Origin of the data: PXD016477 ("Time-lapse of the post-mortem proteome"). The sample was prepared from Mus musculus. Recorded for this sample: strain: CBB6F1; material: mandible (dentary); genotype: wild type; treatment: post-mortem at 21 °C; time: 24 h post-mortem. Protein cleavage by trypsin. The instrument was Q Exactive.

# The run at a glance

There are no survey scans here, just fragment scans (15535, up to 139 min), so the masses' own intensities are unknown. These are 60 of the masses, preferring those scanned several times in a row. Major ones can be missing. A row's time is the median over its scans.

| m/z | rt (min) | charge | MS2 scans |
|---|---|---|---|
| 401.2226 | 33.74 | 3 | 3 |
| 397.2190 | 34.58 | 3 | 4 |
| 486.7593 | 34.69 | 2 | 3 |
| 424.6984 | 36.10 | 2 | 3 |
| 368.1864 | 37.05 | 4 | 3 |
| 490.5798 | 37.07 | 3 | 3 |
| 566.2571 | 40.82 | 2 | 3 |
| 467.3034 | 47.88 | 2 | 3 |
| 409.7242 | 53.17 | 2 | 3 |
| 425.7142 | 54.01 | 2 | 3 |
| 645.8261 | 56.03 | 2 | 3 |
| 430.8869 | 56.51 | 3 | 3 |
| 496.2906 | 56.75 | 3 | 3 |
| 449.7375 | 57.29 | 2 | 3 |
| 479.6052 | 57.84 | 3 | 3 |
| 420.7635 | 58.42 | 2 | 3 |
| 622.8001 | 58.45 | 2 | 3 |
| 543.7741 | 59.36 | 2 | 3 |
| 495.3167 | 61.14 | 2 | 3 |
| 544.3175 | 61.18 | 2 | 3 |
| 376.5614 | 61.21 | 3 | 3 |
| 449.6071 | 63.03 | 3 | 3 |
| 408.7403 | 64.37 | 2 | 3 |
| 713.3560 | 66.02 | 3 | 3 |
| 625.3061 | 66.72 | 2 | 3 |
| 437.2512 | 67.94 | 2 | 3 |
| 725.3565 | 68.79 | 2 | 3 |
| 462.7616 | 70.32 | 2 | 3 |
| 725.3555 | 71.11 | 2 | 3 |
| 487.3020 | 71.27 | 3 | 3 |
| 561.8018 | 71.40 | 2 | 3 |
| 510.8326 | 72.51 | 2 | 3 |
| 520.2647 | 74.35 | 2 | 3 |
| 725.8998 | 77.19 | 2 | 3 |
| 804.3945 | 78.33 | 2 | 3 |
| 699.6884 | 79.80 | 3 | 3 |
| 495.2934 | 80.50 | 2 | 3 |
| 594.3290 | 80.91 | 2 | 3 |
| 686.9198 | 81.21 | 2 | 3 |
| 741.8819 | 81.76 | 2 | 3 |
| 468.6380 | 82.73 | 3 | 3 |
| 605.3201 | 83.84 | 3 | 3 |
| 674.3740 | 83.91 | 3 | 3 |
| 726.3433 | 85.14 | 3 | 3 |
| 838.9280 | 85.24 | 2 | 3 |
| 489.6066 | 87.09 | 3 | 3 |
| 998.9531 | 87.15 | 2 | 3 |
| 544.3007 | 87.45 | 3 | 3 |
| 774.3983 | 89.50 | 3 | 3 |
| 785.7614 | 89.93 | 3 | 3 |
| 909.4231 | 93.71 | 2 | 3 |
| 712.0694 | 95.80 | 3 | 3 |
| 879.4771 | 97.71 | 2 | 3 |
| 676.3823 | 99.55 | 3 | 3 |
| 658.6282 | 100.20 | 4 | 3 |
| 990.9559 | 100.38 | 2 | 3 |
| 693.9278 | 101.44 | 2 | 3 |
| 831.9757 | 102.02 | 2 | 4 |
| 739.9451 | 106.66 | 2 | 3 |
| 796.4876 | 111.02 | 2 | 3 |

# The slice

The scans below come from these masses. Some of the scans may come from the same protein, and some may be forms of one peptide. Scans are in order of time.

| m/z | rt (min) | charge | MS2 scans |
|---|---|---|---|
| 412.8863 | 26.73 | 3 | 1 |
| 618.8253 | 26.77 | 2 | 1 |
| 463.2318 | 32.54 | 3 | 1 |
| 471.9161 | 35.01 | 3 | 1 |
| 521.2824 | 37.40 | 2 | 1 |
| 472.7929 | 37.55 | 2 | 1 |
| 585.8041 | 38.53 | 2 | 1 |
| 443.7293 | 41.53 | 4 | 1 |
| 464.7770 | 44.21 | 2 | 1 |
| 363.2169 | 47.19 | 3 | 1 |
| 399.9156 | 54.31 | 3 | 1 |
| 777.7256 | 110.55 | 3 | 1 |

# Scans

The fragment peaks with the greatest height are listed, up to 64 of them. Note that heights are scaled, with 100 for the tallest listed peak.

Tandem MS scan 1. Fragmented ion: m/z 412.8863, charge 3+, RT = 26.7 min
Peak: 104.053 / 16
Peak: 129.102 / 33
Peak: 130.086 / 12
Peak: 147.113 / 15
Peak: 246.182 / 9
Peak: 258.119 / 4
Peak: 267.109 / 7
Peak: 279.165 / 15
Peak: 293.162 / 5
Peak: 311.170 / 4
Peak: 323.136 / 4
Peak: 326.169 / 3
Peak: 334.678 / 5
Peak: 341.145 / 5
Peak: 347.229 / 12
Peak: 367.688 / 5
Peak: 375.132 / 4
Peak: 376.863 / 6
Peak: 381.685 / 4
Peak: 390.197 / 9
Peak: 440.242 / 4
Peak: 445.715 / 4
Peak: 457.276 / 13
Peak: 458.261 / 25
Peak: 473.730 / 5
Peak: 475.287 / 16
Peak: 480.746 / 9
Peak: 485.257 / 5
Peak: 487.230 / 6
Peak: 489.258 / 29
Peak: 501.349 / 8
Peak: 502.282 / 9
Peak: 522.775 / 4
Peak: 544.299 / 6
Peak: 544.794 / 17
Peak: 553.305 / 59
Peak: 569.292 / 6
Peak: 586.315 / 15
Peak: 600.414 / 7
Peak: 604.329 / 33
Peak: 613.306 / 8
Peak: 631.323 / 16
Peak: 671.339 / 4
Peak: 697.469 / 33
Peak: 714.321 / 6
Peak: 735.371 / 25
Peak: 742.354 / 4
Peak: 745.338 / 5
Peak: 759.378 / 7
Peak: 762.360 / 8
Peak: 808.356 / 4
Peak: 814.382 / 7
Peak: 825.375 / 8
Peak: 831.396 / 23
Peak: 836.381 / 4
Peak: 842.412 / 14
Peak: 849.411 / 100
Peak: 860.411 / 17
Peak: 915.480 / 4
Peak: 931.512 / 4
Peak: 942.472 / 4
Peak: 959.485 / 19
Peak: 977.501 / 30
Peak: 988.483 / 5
Fragment ions:
147.113	y1 +K
246.182	y2 +V
347.229	y3 +T
475.287	y4 +Q
604.329	y5 +E
735.371	y6 +M
849.411	y7 +N
977.501	y8 +K
489.258	y8^2+
553.305	y9^2+ +K
502.282	b4
762.360	b6 +ME
381.685	b6^2+
445.715	b7^2+ +Q
129.102	y1-H2O
130.086	y1-NH3
457.276	y4-H2O
458.261	y4-NH3
586.315	y5-H2O
831.396	y7-H2O
480.746	y8-NH3^2+
544.299	y9-H2O^2+
544.794	y9-NH3^2+
485.257	b4-NH3
745.338	b6-NH3
487.230	b8-H2O^2+
375.132	int(NME)
104.053	M immonium
Peptide: MKKNMEQTVK [very high, 99%]
Protein: Myosin-4 (Myh4, Q5SX39) (or a close relative)

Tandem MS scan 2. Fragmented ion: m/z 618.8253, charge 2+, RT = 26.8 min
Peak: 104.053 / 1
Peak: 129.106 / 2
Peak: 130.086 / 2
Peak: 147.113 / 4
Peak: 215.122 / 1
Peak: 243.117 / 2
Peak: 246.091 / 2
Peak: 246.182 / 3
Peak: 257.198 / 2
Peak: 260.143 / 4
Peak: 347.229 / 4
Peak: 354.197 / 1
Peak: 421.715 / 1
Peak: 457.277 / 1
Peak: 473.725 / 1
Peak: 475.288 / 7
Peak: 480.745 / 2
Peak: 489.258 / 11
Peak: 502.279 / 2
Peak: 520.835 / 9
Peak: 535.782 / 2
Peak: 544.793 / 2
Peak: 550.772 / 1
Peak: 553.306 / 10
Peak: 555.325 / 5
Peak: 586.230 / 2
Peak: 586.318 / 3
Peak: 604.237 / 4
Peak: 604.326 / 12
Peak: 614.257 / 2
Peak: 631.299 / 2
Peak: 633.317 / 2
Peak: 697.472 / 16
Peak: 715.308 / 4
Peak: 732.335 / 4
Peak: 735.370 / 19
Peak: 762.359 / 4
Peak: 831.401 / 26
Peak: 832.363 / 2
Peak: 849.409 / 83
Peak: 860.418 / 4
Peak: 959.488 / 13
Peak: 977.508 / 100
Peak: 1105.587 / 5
Same neutral mass as scan 1, in a different charge state and at about the same time. Shared peaks include that scan's y3, y4, y5, y6, y7, y8, y8^2+ and y9^2+.
Fragment ions:
147.113	y1 +K
246.182	y2 +V
347.229	y3 +T
475.288	y4 +Q
604.326	y5 +E
735.370	y6 +M
849.409	y7 +N
977.508	y8 +K
489.258	y8^2+
553.306	y9^2+ +K
260.143	b2 +MK
502.279	b4 +KN
633.317	b5 +M
762.359	b6 +E
130.086	y1-NH3
457.277	y4-H2O
586.318	y5-H2O
831.401	y7-H2O
959.488	y8-H2O
480.745	y8-NH3^2+
544.793	y9-NH3^2+
243.117	b2-NH3
246.091	int(NM)
257.198	int(KK)
104.053	M immonium
Peptide: MKKNMEQTVK [very high, 99%]
Protein: Myosin-4 (Myh4, Q5SX39) (or a close relative)

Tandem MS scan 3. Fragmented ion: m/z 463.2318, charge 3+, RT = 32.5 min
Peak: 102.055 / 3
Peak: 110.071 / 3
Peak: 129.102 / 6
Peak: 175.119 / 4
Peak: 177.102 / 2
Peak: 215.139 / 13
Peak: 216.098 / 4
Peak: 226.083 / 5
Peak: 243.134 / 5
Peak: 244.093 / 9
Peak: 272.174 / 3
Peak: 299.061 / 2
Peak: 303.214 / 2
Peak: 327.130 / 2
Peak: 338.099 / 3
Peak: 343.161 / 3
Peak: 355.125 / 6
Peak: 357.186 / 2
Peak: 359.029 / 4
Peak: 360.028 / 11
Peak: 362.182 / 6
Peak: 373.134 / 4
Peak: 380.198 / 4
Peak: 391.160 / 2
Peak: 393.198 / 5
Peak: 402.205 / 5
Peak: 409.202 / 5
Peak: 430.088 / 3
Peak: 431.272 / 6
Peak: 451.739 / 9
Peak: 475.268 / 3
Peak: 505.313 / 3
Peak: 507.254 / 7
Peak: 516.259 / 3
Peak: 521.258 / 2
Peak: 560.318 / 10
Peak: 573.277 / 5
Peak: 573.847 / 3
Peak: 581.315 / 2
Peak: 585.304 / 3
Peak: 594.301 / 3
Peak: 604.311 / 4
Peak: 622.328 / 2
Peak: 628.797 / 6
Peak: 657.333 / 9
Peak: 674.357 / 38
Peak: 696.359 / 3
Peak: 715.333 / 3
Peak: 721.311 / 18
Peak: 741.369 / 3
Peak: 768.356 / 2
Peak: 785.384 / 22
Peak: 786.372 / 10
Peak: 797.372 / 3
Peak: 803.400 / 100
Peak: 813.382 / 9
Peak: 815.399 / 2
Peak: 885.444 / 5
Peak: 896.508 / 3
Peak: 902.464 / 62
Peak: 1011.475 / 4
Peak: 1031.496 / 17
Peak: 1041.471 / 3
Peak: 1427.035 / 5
Fragment ions:
175.119	y1 +R
303.214	y2 +K
431.272	y3 +Q
560.318	y4 +E
674.357	y5 +N
803.400	y6 +E
402.205	y6^2+
902.464	y7 +V
451.739	y7^2+
1031.496	y8 +E
516.259	y8^2+
573.277	y9^2+ +N
243.134	b2 +LE
657.333	y5-NH3
785.384	y6-H2O
786.372	y6-NH3
393.198	y6-H2O^2+
885.444	y7-NH3
507.254	y8-H2O^2+
628.797	y10-H2O^2+
215.139	a2
216.098	int(EN-CO)
226.083	int(EN-H2O)
244.093	int(EN)
343.161	int(NEV)
355.125	int(ENE-H2O)
373.134	int(ENE)
102.055	E immonium
Peptide: LENEVENEQKR [very high, 99%]
Protein: Myosin-4 (Myh4, Q5SX39)

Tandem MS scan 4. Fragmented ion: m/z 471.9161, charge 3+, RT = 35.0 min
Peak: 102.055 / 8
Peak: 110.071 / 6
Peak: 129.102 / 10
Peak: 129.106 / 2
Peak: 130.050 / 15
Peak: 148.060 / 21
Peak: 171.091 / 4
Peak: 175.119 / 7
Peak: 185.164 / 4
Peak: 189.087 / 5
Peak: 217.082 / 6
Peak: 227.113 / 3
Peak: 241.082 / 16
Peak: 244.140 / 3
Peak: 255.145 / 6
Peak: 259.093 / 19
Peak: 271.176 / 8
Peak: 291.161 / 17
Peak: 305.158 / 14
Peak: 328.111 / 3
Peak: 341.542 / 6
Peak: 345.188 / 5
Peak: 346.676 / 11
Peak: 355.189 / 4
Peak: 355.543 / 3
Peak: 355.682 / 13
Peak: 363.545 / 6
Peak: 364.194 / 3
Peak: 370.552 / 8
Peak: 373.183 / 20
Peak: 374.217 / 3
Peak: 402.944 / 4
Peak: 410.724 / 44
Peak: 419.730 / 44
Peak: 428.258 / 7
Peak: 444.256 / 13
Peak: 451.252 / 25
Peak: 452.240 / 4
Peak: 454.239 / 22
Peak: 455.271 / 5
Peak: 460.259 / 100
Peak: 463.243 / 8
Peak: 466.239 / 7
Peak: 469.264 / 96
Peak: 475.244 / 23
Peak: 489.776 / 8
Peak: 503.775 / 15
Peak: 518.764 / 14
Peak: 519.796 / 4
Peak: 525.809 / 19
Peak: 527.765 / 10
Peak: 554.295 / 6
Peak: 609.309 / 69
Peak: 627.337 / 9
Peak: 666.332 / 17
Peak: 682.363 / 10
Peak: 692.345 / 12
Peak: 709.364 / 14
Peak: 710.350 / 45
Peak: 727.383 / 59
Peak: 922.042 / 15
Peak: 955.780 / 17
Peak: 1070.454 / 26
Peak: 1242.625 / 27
Fragment ions:
148.060	y1 +E
244.140	b2 +SR
373.183	b3 +E
609.309	b5 +VH
305.158	b5^2+
710.350	b6 +T
355.682	b6^2+
419.730	b7^2+ +K
469.264	b8^2+ +V
525.809	b9^2+ +I
130.050	y1-H2O
259.093	y2-H2O
227.113	b2-NH3
454.239	b4-H2O
692.345	b6-H2O
346.676	b6-H2O^2+
410.724	b7-H2O^2+
460.259	b8-H2O^2+
345.188	a3
682.363	a6
466.239	precursor-NH3^3+
189.087	int(SE-CO)
217.082	int(SE)
102.055	E immonium
110.071	H immonium
Peptide: SREVHTKVISEE [very high, 99%]
Protein: Myosin-4 (Myh4, Q5SX39)

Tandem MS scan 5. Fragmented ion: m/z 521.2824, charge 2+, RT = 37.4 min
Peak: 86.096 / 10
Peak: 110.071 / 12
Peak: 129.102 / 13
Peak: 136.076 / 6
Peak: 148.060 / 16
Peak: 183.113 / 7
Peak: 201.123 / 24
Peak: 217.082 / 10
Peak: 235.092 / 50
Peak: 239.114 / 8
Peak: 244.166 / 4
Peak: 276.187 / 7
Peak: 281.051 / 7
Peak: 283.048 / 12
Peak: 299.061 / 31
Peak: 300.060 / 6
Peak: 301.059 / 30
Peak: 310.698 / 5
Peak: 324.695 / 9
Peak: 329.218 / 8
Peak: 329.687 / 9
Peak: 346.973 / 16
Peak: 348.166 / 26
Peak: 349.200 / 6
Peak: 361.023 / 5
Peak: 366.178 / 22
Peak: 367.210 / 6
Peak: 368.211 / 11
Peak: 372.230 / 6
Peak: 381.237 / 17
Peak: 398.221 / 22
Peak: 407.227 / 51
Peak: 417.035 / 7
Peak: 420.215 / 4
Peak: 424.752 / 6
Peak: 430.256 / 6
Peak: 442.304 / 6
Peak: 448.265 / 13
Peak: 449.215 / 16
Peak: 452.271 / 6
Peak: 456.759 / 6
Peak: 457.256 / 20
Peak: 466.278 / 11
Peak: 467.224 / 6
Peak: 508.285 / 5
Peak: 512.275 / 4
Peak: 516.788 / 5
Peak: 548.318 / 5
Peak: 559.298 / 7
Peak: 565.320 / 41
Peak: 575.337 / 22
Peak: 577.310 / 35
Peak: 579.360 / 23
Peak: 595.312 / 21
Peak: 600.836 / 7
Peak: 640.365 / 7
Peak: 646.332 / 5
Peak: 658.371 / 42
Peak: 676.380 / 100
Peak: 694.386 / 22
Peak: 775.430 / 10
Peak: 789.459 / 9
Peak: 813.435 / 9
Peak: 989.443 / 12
Fragment ions:
148.060	y1 +E
235.092	y2 +S
575.337	y5 +KVI
676.380	y6 +T
813.435	y7 +H
407.227	y7^2+
456.759	y8^2+ +V
366.178	b3 +EVH
467.224	b4 +T
595.312	b5 +K
694.386	b6 +V
217.082	y2-H2O
658.371	y6-H2O
329.687	y6-H2O^2+
398.221	y7-H2O^2+
348.166	b3-H2O
449.215	b4-H2O
577.310	b5-H2O
789.459	b7-H2O
201.123	a2
512.275	precursor-H2O^2+
239.114	int(HT)
329.218	int(TKV)
349.200	int(HTK-H2O)
367.210	int(HTK)
442.304	int(TKVI)
466.278	int(VHTK)
86.096	L/I immonium
110.071	H immonium
Peptide: EVHTKVISE [very high, 99%]
Protein: Myosin-4 (Myh4, Q5SX39)

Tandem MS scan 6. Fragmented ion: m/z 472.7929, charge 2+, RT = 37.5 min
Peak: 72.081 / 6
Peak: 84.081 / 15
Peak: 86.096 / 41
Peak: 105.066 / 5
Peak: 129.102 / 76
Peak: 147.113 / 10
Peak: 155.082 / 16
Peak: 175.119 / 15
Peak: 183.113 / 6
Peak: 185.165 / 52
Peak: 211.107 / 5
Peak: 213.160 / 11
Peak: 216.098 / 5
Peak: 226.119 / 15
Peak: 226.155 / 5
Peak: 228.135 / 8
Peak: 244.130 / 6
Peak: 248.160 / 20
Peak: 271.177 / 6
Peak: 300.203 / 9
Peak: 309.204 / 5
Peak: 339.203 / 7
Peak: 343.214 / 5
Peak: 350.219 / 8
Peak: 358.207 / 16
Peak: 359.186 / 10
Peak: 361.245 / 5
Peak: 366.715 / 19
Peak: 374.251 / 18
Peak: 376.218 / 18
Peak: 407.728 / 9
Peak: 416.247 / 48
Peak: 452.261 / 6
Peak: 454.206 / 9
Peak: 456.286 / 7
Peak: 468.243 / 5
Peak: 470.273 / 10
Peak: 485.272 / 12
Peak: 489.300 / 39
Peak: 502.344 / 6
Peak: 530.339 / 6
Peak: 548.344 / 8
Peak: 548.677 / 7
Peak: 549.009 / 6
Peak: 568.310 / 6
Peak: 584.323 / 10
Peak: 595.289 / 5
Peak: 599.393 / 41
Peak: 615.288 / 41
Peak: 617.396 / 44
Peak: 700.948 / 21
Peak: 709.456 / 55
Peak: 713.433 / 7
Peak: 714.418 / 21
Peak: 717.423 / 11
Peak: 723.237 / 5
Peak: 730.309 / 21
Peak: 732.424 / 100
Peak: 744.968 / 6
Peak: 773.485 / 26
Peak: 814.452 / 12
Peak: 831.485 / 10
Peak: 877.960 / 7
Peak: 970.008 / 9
Fragment ions:
147.113	y1 +K
248.160	y2 +T
376.218	y3 +Q
489.300	y4 +L
617.396	y5 +K
309.204	y5^2+
732.424	y6 +D
366.715	y6^2+
831.485	y7 +V
416.247	y7^2+
213.160	b2 +LV
456.286	b4 +DK
129.102	y1-H2O
358.207	y3-H2O
599.393	y5-H2O
714.418	y6-H2O
185.165	a2
244.130	int(DK)
485.272	int(DKLQ)
72.081	V immonium
84.081	K-NH3 immonium
86.096	L/I immonium
Peptide: LVDKLQTK [very high, 99%]
Protein: Myosin-4 (Myh4, Q5SX39)

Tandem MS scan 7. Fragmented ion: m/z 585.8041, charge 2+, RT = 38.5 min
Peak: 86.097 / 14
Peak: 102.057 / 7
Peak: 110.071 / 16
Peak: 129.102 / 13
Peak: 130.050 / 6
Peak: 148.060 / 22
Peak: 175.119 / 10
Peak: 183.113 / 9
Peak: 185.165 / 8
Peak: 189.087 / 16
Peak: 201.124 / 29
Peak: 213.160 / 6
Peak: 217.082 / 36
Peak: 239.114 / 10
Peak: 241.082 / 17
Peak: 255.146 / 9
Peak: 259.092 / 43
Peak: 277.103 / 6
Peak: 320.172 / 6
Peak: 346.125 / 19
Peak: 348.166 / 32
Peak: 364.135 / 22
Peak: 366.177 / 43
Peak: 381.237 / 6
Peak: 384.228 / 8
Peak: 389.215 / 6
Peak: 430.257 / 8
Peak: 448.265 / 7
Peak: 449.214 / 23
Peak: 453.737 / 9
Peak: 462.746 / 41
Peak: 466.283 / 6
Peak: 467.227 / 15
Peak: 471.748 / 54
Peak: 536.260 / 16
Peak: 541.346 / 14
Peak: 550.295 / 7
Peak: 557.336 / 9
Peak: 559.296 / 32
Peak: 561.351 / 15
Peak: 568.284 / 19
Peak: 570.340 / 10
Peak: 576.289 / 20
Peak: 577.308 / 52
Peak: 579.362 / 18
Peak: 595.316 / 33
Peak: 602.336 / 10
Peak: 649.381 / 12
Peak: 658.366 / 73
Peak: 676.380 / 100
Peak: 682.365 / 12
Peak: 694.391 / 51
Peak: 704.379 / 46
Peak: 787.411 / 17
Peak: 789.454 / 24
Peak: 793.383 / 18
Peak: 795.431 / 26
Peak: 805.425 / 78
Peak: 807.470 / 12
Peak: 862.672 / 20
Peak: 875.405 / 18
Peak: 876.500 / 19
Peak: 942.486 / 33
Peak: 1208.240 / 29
Against scan 5, the neutral mass is about 129.04 Da heavier. The peaks in common include scan 5's b3, b4, b5, b6 and y1. Shifted by that mass, divided by the ion's charge: that scan's y2 to 364.135 (y3 here), y5 to 704.379 (y6 here), y6 to 805.425 (y7 here), y7 to 942.486 (y8 here), y7^2+ to 471.748 (y8^2+ here).
Fragment ions:
148.060	y1 +E
277.103	y2 +E
364.135	y3 +S
576.289	y5 +VI
704.379	y6 +K
805.425	y7 +T
942.486	y8 +H
471.748	y8^2+
366.177	b3 +EVH
467.227	b4 +T
595.316	b5 +K
694.391	b6 +V
807.470	b7 +I
130.050	y1-H2O
259.092	y2-H2O
346.125	y3-H2O
787.411	y7-H2O
462.746	y8-H2O^2+
348.166	b3-H2O
449.214	b4-H2O
577.308	b5-H2O
676.380	b6-H2O
789.454	b7-H2O
876.500	b8-H2O
102.057	a1
201.124	a2
185.165	int(VI-CO)
189.087	int(SE-CO)
213.160	int(VI)
217.082	int(SE)
239.114	int(HT)
86.097	L/I immonium
110.071	H immonium
Peptide: EVHTKVISEE [very high, 99%]
Protein: Myosin-4 (Myh4, Q5SX39)

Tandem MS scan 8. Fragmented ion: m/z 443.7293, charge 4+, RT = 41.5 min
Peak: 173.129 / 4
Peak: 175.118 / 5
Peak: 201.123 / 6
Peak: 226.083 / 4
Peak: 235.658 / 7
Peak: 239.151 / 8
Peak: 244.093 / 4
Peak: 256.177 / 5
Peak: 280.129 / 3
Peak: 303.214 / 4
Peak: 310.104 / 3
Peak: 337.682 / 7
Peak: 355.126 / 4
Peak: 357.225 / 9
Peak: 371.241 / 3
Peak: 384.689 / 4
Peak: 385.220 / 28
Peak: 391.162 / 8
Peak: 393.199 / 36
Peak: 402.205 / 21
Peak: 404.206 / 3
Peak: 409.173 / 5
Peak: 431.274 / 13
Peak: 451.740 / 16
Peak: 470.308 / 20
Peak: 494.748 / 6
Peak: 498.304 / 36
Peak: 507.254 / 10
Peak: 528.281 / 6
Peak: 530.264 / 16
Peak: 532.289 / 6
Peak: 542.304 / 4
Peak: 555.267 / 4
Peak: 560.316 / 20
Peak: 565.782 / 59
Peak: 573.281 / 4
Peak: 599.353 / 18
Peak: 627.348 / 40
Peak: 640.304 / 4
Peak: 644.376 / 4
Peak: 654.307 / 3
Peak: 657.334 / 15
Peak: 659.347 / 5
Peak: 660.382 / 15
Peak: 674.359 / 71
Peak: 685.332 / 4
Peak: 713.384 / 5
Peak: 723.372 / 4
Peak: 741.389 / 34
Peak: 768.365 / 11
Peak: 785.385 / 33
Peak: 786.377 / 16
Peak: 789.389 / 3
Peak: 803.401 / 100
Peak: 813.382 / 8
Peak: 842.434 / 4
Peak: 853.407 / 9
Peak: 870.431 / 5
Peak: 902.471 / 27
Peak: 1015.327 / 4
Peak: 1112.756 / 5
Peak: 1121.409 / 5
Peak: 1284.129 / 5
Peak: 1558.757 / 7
Against scan 3, the neutral mass is about 384.21 Da heavier. Shared peaks include scan 3's y3, y4, y5, y6, y6^2+, y7, y7^2+ and y9^2+. Moved by the same mass: that scan's b2 to 627.348 (b5 here).
Fragment ions:
175.118	y1 +R
303.214	y2 +K
431.274	y3 +Q
560.316	y4 +E
674.359	y5 +N
337.682	y5^2+
803.401	y6 +E
402.205	y6^2+
902.471	y7 +V
451.740	y7^2+
573.281	y9^2+ +NE
256.177	b2 +VR
385.220	b3 +E
498.304	b4 +L
627.348	b5 +E
741.389	b6 +N
870.431	b7 +E
542.304	y4-H2O
657.334	y5-NH3
785.385	y6-H2O
786.377	y6-NH3
393.199	y6-H2O^2+
507.254	y8-H2O^2+
239.151	b2-NH3
723.372	b6-H2O
853.407	b7-NH3
357.225	a3
470.308	a4
599.353	a5
842.434	a7
226.083	int(EN-H2O)
244.093	int(EN)
528.281	int(RELE)
Peptide: VRELENEVENEQKR [very high, 99%]
Protein: Myosin-4 (Myh4, Q5SX39)

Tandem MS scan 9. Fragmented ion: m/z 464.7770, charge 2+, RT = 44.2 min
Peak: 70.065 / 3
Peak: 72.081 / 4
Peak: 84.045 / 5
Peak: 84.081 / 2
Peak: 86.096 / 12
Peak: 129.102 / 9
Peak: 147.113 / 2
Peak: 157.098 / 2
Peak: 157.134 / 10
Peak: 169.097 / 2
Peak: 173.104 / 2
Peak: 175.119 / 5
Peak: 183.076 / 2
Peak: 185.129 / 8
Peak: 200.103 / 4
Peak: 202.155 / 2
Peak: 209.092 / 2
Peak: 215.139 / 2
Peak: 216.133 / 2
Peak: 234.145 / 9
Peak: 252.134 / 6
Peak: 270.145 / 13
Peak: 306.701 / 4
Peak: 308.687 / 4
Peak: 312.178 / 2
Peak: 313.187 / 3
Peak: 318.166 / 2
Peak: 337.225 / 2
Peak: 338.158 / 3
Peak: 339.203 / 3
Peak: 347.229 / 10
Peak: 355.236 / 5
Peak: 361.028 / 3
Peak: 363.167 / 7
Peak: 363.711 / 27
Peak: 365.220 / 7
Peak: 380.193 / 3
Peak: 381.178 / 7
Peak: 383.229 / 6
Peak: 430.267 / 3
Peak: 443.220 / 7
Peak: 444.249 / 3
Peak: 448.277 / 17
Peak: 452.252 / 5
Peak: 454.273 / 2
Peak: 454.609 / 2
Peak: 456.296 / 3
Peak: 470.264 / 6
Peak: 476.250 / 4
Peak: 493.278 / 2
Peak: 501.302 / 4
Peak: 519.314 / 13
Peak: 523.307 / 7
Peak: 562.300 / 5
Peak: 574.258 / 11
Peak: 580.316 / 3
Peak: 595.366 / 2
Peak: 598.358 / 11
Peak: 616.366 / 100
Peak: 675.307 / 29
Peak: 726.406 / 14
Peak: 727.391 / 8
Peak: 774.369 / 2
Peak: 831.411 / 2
Fragment ions:
147.113	y1 +K
234.145	y2 +S
347.229	y3 +L
448.277	y4 +T
519.314	y5 +A
616.366	y6 +P
308.687	y6^2+
185.129	b2 +LA
313.187	b3 +Q
129.102	y1-H2O
216.133	y2-H2O
430.267	y4-H2O
501.302	y5-H2O
598.358	y6-H2O
363.711	y7-H2O^2+
157.134	a2
169.097	int(PA)
200.103	int(AQ)
215.139	int(TL)
252.134	int(PAT-H2O)
270.145	int(PAT)
383.229	int(PATL)
470.264	int(PATLS)
70.065	P immonium
84.045	Q-NH3 immonium
84.081	K-NH3 immonium
86.096	L/I immonium
Peptide: LAQPATLSK [very high, 99%]
Protein: Vitamin K-dependent protein C (Proc, P33587)

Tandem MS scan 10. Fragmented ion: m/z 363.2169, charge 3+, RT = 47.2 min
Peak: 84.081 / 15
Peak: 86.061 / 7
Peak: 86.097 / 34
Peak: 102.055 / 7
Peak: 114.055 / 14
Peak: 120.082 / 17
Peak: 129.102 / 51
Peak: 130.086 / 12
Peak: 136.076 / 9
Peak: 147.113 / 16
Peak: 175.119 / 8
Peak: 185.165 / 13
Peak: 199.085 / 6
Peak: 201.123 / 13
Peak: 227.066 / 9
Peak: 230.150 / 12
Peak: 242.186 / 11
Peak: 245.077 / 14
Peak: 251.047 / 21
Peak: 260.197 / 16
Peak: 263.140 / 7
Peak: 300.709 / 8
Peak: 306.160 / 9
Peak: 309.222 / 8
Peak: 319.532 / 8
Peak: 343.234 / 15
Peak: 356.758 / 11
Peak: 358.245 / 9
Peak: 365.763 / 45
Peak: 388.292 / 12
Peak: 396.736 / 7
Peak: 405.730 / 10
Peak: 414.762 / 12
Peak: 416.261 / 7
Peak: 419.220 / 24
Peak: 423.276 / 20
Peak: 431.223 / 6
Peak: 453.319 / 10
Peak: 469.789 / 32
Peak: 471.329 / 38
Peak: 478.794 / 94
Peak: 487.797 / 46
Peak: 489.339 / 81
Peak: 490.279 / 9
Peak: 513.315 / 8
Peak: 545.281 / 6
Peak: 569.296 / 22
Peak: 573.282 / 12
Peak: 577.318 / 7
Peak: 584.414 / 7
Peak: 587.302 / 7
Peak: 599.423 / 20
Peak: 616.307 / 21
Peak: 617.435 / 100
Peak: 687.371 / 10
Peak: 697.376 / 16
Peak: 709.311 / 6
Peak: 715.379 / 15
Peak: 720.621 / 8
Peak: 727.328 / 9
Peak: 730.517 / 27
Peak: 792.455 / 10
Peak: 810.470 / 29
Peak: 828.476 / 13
Fragment ions:
147.113	y1 +K
260.197	y2 +I
388.292	y3 +K
489.339	y4 +T
617.435	y5 +K
309.222	y5^2+
730.517	y6 +I
365.763	y6^2+
423.276	y7^2+ +D
487.797	y8^2+ +E
114.055	b1 +[Acetyl]-A
129.102	y1-H2O
130.086	y1-NH3
242.186	y2-H2O
471.329	y4-H2O
599.423	y5-H2O
300.709	y5-NH3^2+
356.758	y6-H2O^2+
414.762	y7-NH3^2+
478.794	y8-H2O^2+
86.061	a1
227.066	int(ED-H2O)
230.150	int(KT)
245.077	int(ED)
343.234	int(IKT)
358.245	int(KTK)
84.081	K-NH3 immonium
86.097	L/I immonium
102.055	E immonium
Peptide: [Acetyl]-AEDIKTKIK [very high, 99%]
Protein: Cytochrome c oxidase subunit 6B1 (Cox6b1, P56391)

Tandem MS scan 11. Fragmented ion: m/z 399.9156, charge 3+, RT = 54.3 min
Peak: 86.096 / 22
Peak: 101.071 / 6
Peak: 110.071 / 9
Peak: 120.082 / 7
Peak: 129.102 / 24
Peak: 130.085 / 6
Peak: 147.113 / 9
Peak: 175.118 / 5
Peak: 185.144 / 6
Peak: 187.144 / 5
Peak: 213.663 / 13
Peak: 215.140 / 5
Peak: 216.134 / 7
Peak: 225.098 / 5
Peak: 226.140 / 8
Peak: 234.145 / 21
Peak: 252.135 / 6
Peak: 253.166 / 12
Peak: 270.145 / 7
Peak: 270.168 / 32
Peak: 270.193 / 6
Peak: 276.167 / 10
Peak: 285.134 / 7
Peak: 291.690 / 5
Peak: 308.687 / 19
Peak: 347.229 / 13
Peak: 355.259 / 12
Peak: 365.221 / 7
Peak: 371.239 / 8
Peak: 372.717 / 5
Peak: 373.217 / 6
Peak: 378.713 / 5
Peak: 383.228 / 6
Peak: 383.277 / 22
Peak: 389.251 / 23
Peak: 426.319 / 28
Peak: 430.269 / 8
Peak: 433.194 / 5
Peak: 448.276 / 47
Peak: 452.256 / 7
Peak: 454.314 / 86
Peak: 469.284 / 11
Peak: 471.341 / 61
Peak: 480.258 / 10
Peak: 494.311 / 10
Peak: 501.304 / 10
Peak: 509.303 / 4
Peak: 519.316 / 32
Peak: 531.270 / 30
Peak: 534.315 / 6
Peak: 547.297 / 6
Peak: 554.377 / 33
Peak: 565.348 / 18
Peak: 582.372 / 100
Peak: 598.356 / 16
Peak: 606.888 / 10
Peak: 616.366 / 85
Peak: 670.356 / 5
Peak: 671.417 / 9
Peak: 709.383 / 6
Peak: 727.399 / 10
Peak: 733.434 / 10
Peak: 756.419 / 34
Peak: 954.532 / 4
Relative to scan 9, this peptide measures about 269.19 Da heavier. The peaks in common include scan 9's y1, y2, y3, y4, y5, y6 and y6^2+. Shifted by that mass: that scan's b2 to 454.314 (b4 here), b3 to 582.372 (b5 here).
Fragment ions:
147.113	y1 +K
234.145	y2 +S
347.229	y3 +L
448.276	y4 +T
519.316	y5 +A
616.366	y6 +P
308.687	y6^2+
372.717	y7^2+ +Q
270.193	b2 +LR
383.277	b3 +L
454.314	b4 +A
582.372	b5 +Q
291.690	b5^2+
129.102	y1-H2O
130.085	y1-NH3
216.134	y2-H2O
430.269	y4-H2O
501.304	y5-H2O
598.356	y6-H2O
727.399	y7-NH3
534.315	y10-NH3^2+
253.166	b2-NH3
565.348	b5-NH3
733.434	b7-NH3
426.319	a4
554.377	a5
187.144	int(TL-CO)
215.140	int(TL)
252.135	int(PAT-H2O)
270.145	int(PAT)
383.228	int(PATL)
86.096	L/I immonium
101.071	Q immonium
Peptide: LRLAQPATLSK [very high, 99%]
Protein: Vitamin K-dependent protein C (Proc, P33587)

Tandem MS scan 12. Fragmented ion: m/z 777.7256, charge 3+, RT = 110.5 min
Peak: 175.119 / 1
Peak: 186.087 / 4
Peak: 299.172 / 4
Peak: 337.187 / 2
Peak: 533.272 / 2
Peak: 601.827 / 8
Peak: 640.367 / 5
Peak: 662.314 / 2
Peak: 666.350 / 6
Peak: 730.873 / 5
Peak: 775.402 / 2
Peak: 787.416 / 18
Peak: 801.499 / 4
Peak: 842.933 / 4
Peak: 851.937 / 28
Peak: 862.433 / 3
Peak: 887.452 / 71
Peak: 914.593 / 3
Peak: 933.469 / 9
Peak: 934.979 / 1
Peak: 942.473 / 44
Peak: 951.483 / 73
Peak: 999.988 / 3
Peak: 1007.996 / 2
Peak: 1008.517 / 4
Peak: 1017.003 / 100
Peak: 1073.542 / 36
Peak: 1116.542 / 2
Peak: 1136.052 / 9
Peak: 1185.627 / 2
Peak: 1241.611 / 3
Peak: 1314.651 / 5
Fragment ions:
175.119	y1 +R
533.272	y4 +QTE
662.314	y5 +E
775.402	y6 +L
862.433	y7 +S
933.469	y8 +A
601.827	y10^2+ +LR
666.350	y11^2+ +E
730.873	y12^2+ +E
787.416	y13^2+ +I
851.937	y14^2+ +E
887.452	y15^2+ +A
951.483	y16^2+ +Q
1017.003	y17^2+ +M
1073.542	y18^2+ +L
186.087	b2 +AN
299.172	b3 +L
1185.627	y10-NH3
1314.651	y11-NH3
842.933	y14-H2O^2+
942.473	y16-H2O^2+
1007.996	y17-H2O^2+
Peptide: ANLMQAEIEELRASLEQTER [very high, 99%]
Protein: Myosin-4 (Myh4, Q5SX39)

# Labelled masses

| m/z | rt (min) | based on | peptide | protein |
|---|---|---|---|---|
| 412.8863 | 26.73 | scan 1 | MKKNMEQTVK | Myh4 (or a close relative) |
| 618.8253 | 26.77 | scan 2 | MKKNMEQTVK | Myh4 (or a close relative) |
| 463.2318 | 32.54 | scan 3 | LENEVENEQKR | Myh4 |
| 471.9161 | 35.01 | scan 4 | SREVHTKVISEE | Myh4 |
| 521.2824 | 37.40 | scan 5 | EVHTKVISE | Myh4 |
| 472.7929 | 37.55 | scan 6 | LVDKLQTK | Myh4 |
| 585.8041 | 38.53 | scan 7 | EVHTKVISEE | Myh4 |
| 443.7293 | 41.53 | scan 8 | VRELENEVENEQKR | Myh4 |
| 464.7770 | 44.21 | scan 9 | LAQPATLSK | Proc |
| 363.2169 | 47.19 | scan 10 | [Acetyl]-AEDIKTKIK | Cox6b1 |
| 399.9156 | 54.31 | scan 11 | LRLAQPATLSK | Proc |
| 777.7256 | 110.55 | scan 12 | ANLMQAEIEELRASLEQTER | Myh4 |

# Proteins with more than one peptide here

- Scans 1, 2, 3, 4, 5, 6, 7, 8 and 12: 8 peptides of Myosin-4 (Myh4, Q5SX39). These scans cover residues 1682-1701, 1786-1795, 1823-1836, 1871-1878 and 1928-1939 of its 1939 residues. 1 of the peptides could also come from a close relative.
- Scans 9 and 11: 2 peptides of Vitamin K-dependent protein C (Proc, P33587). These scans cover residues 303-313 of its 460 residues.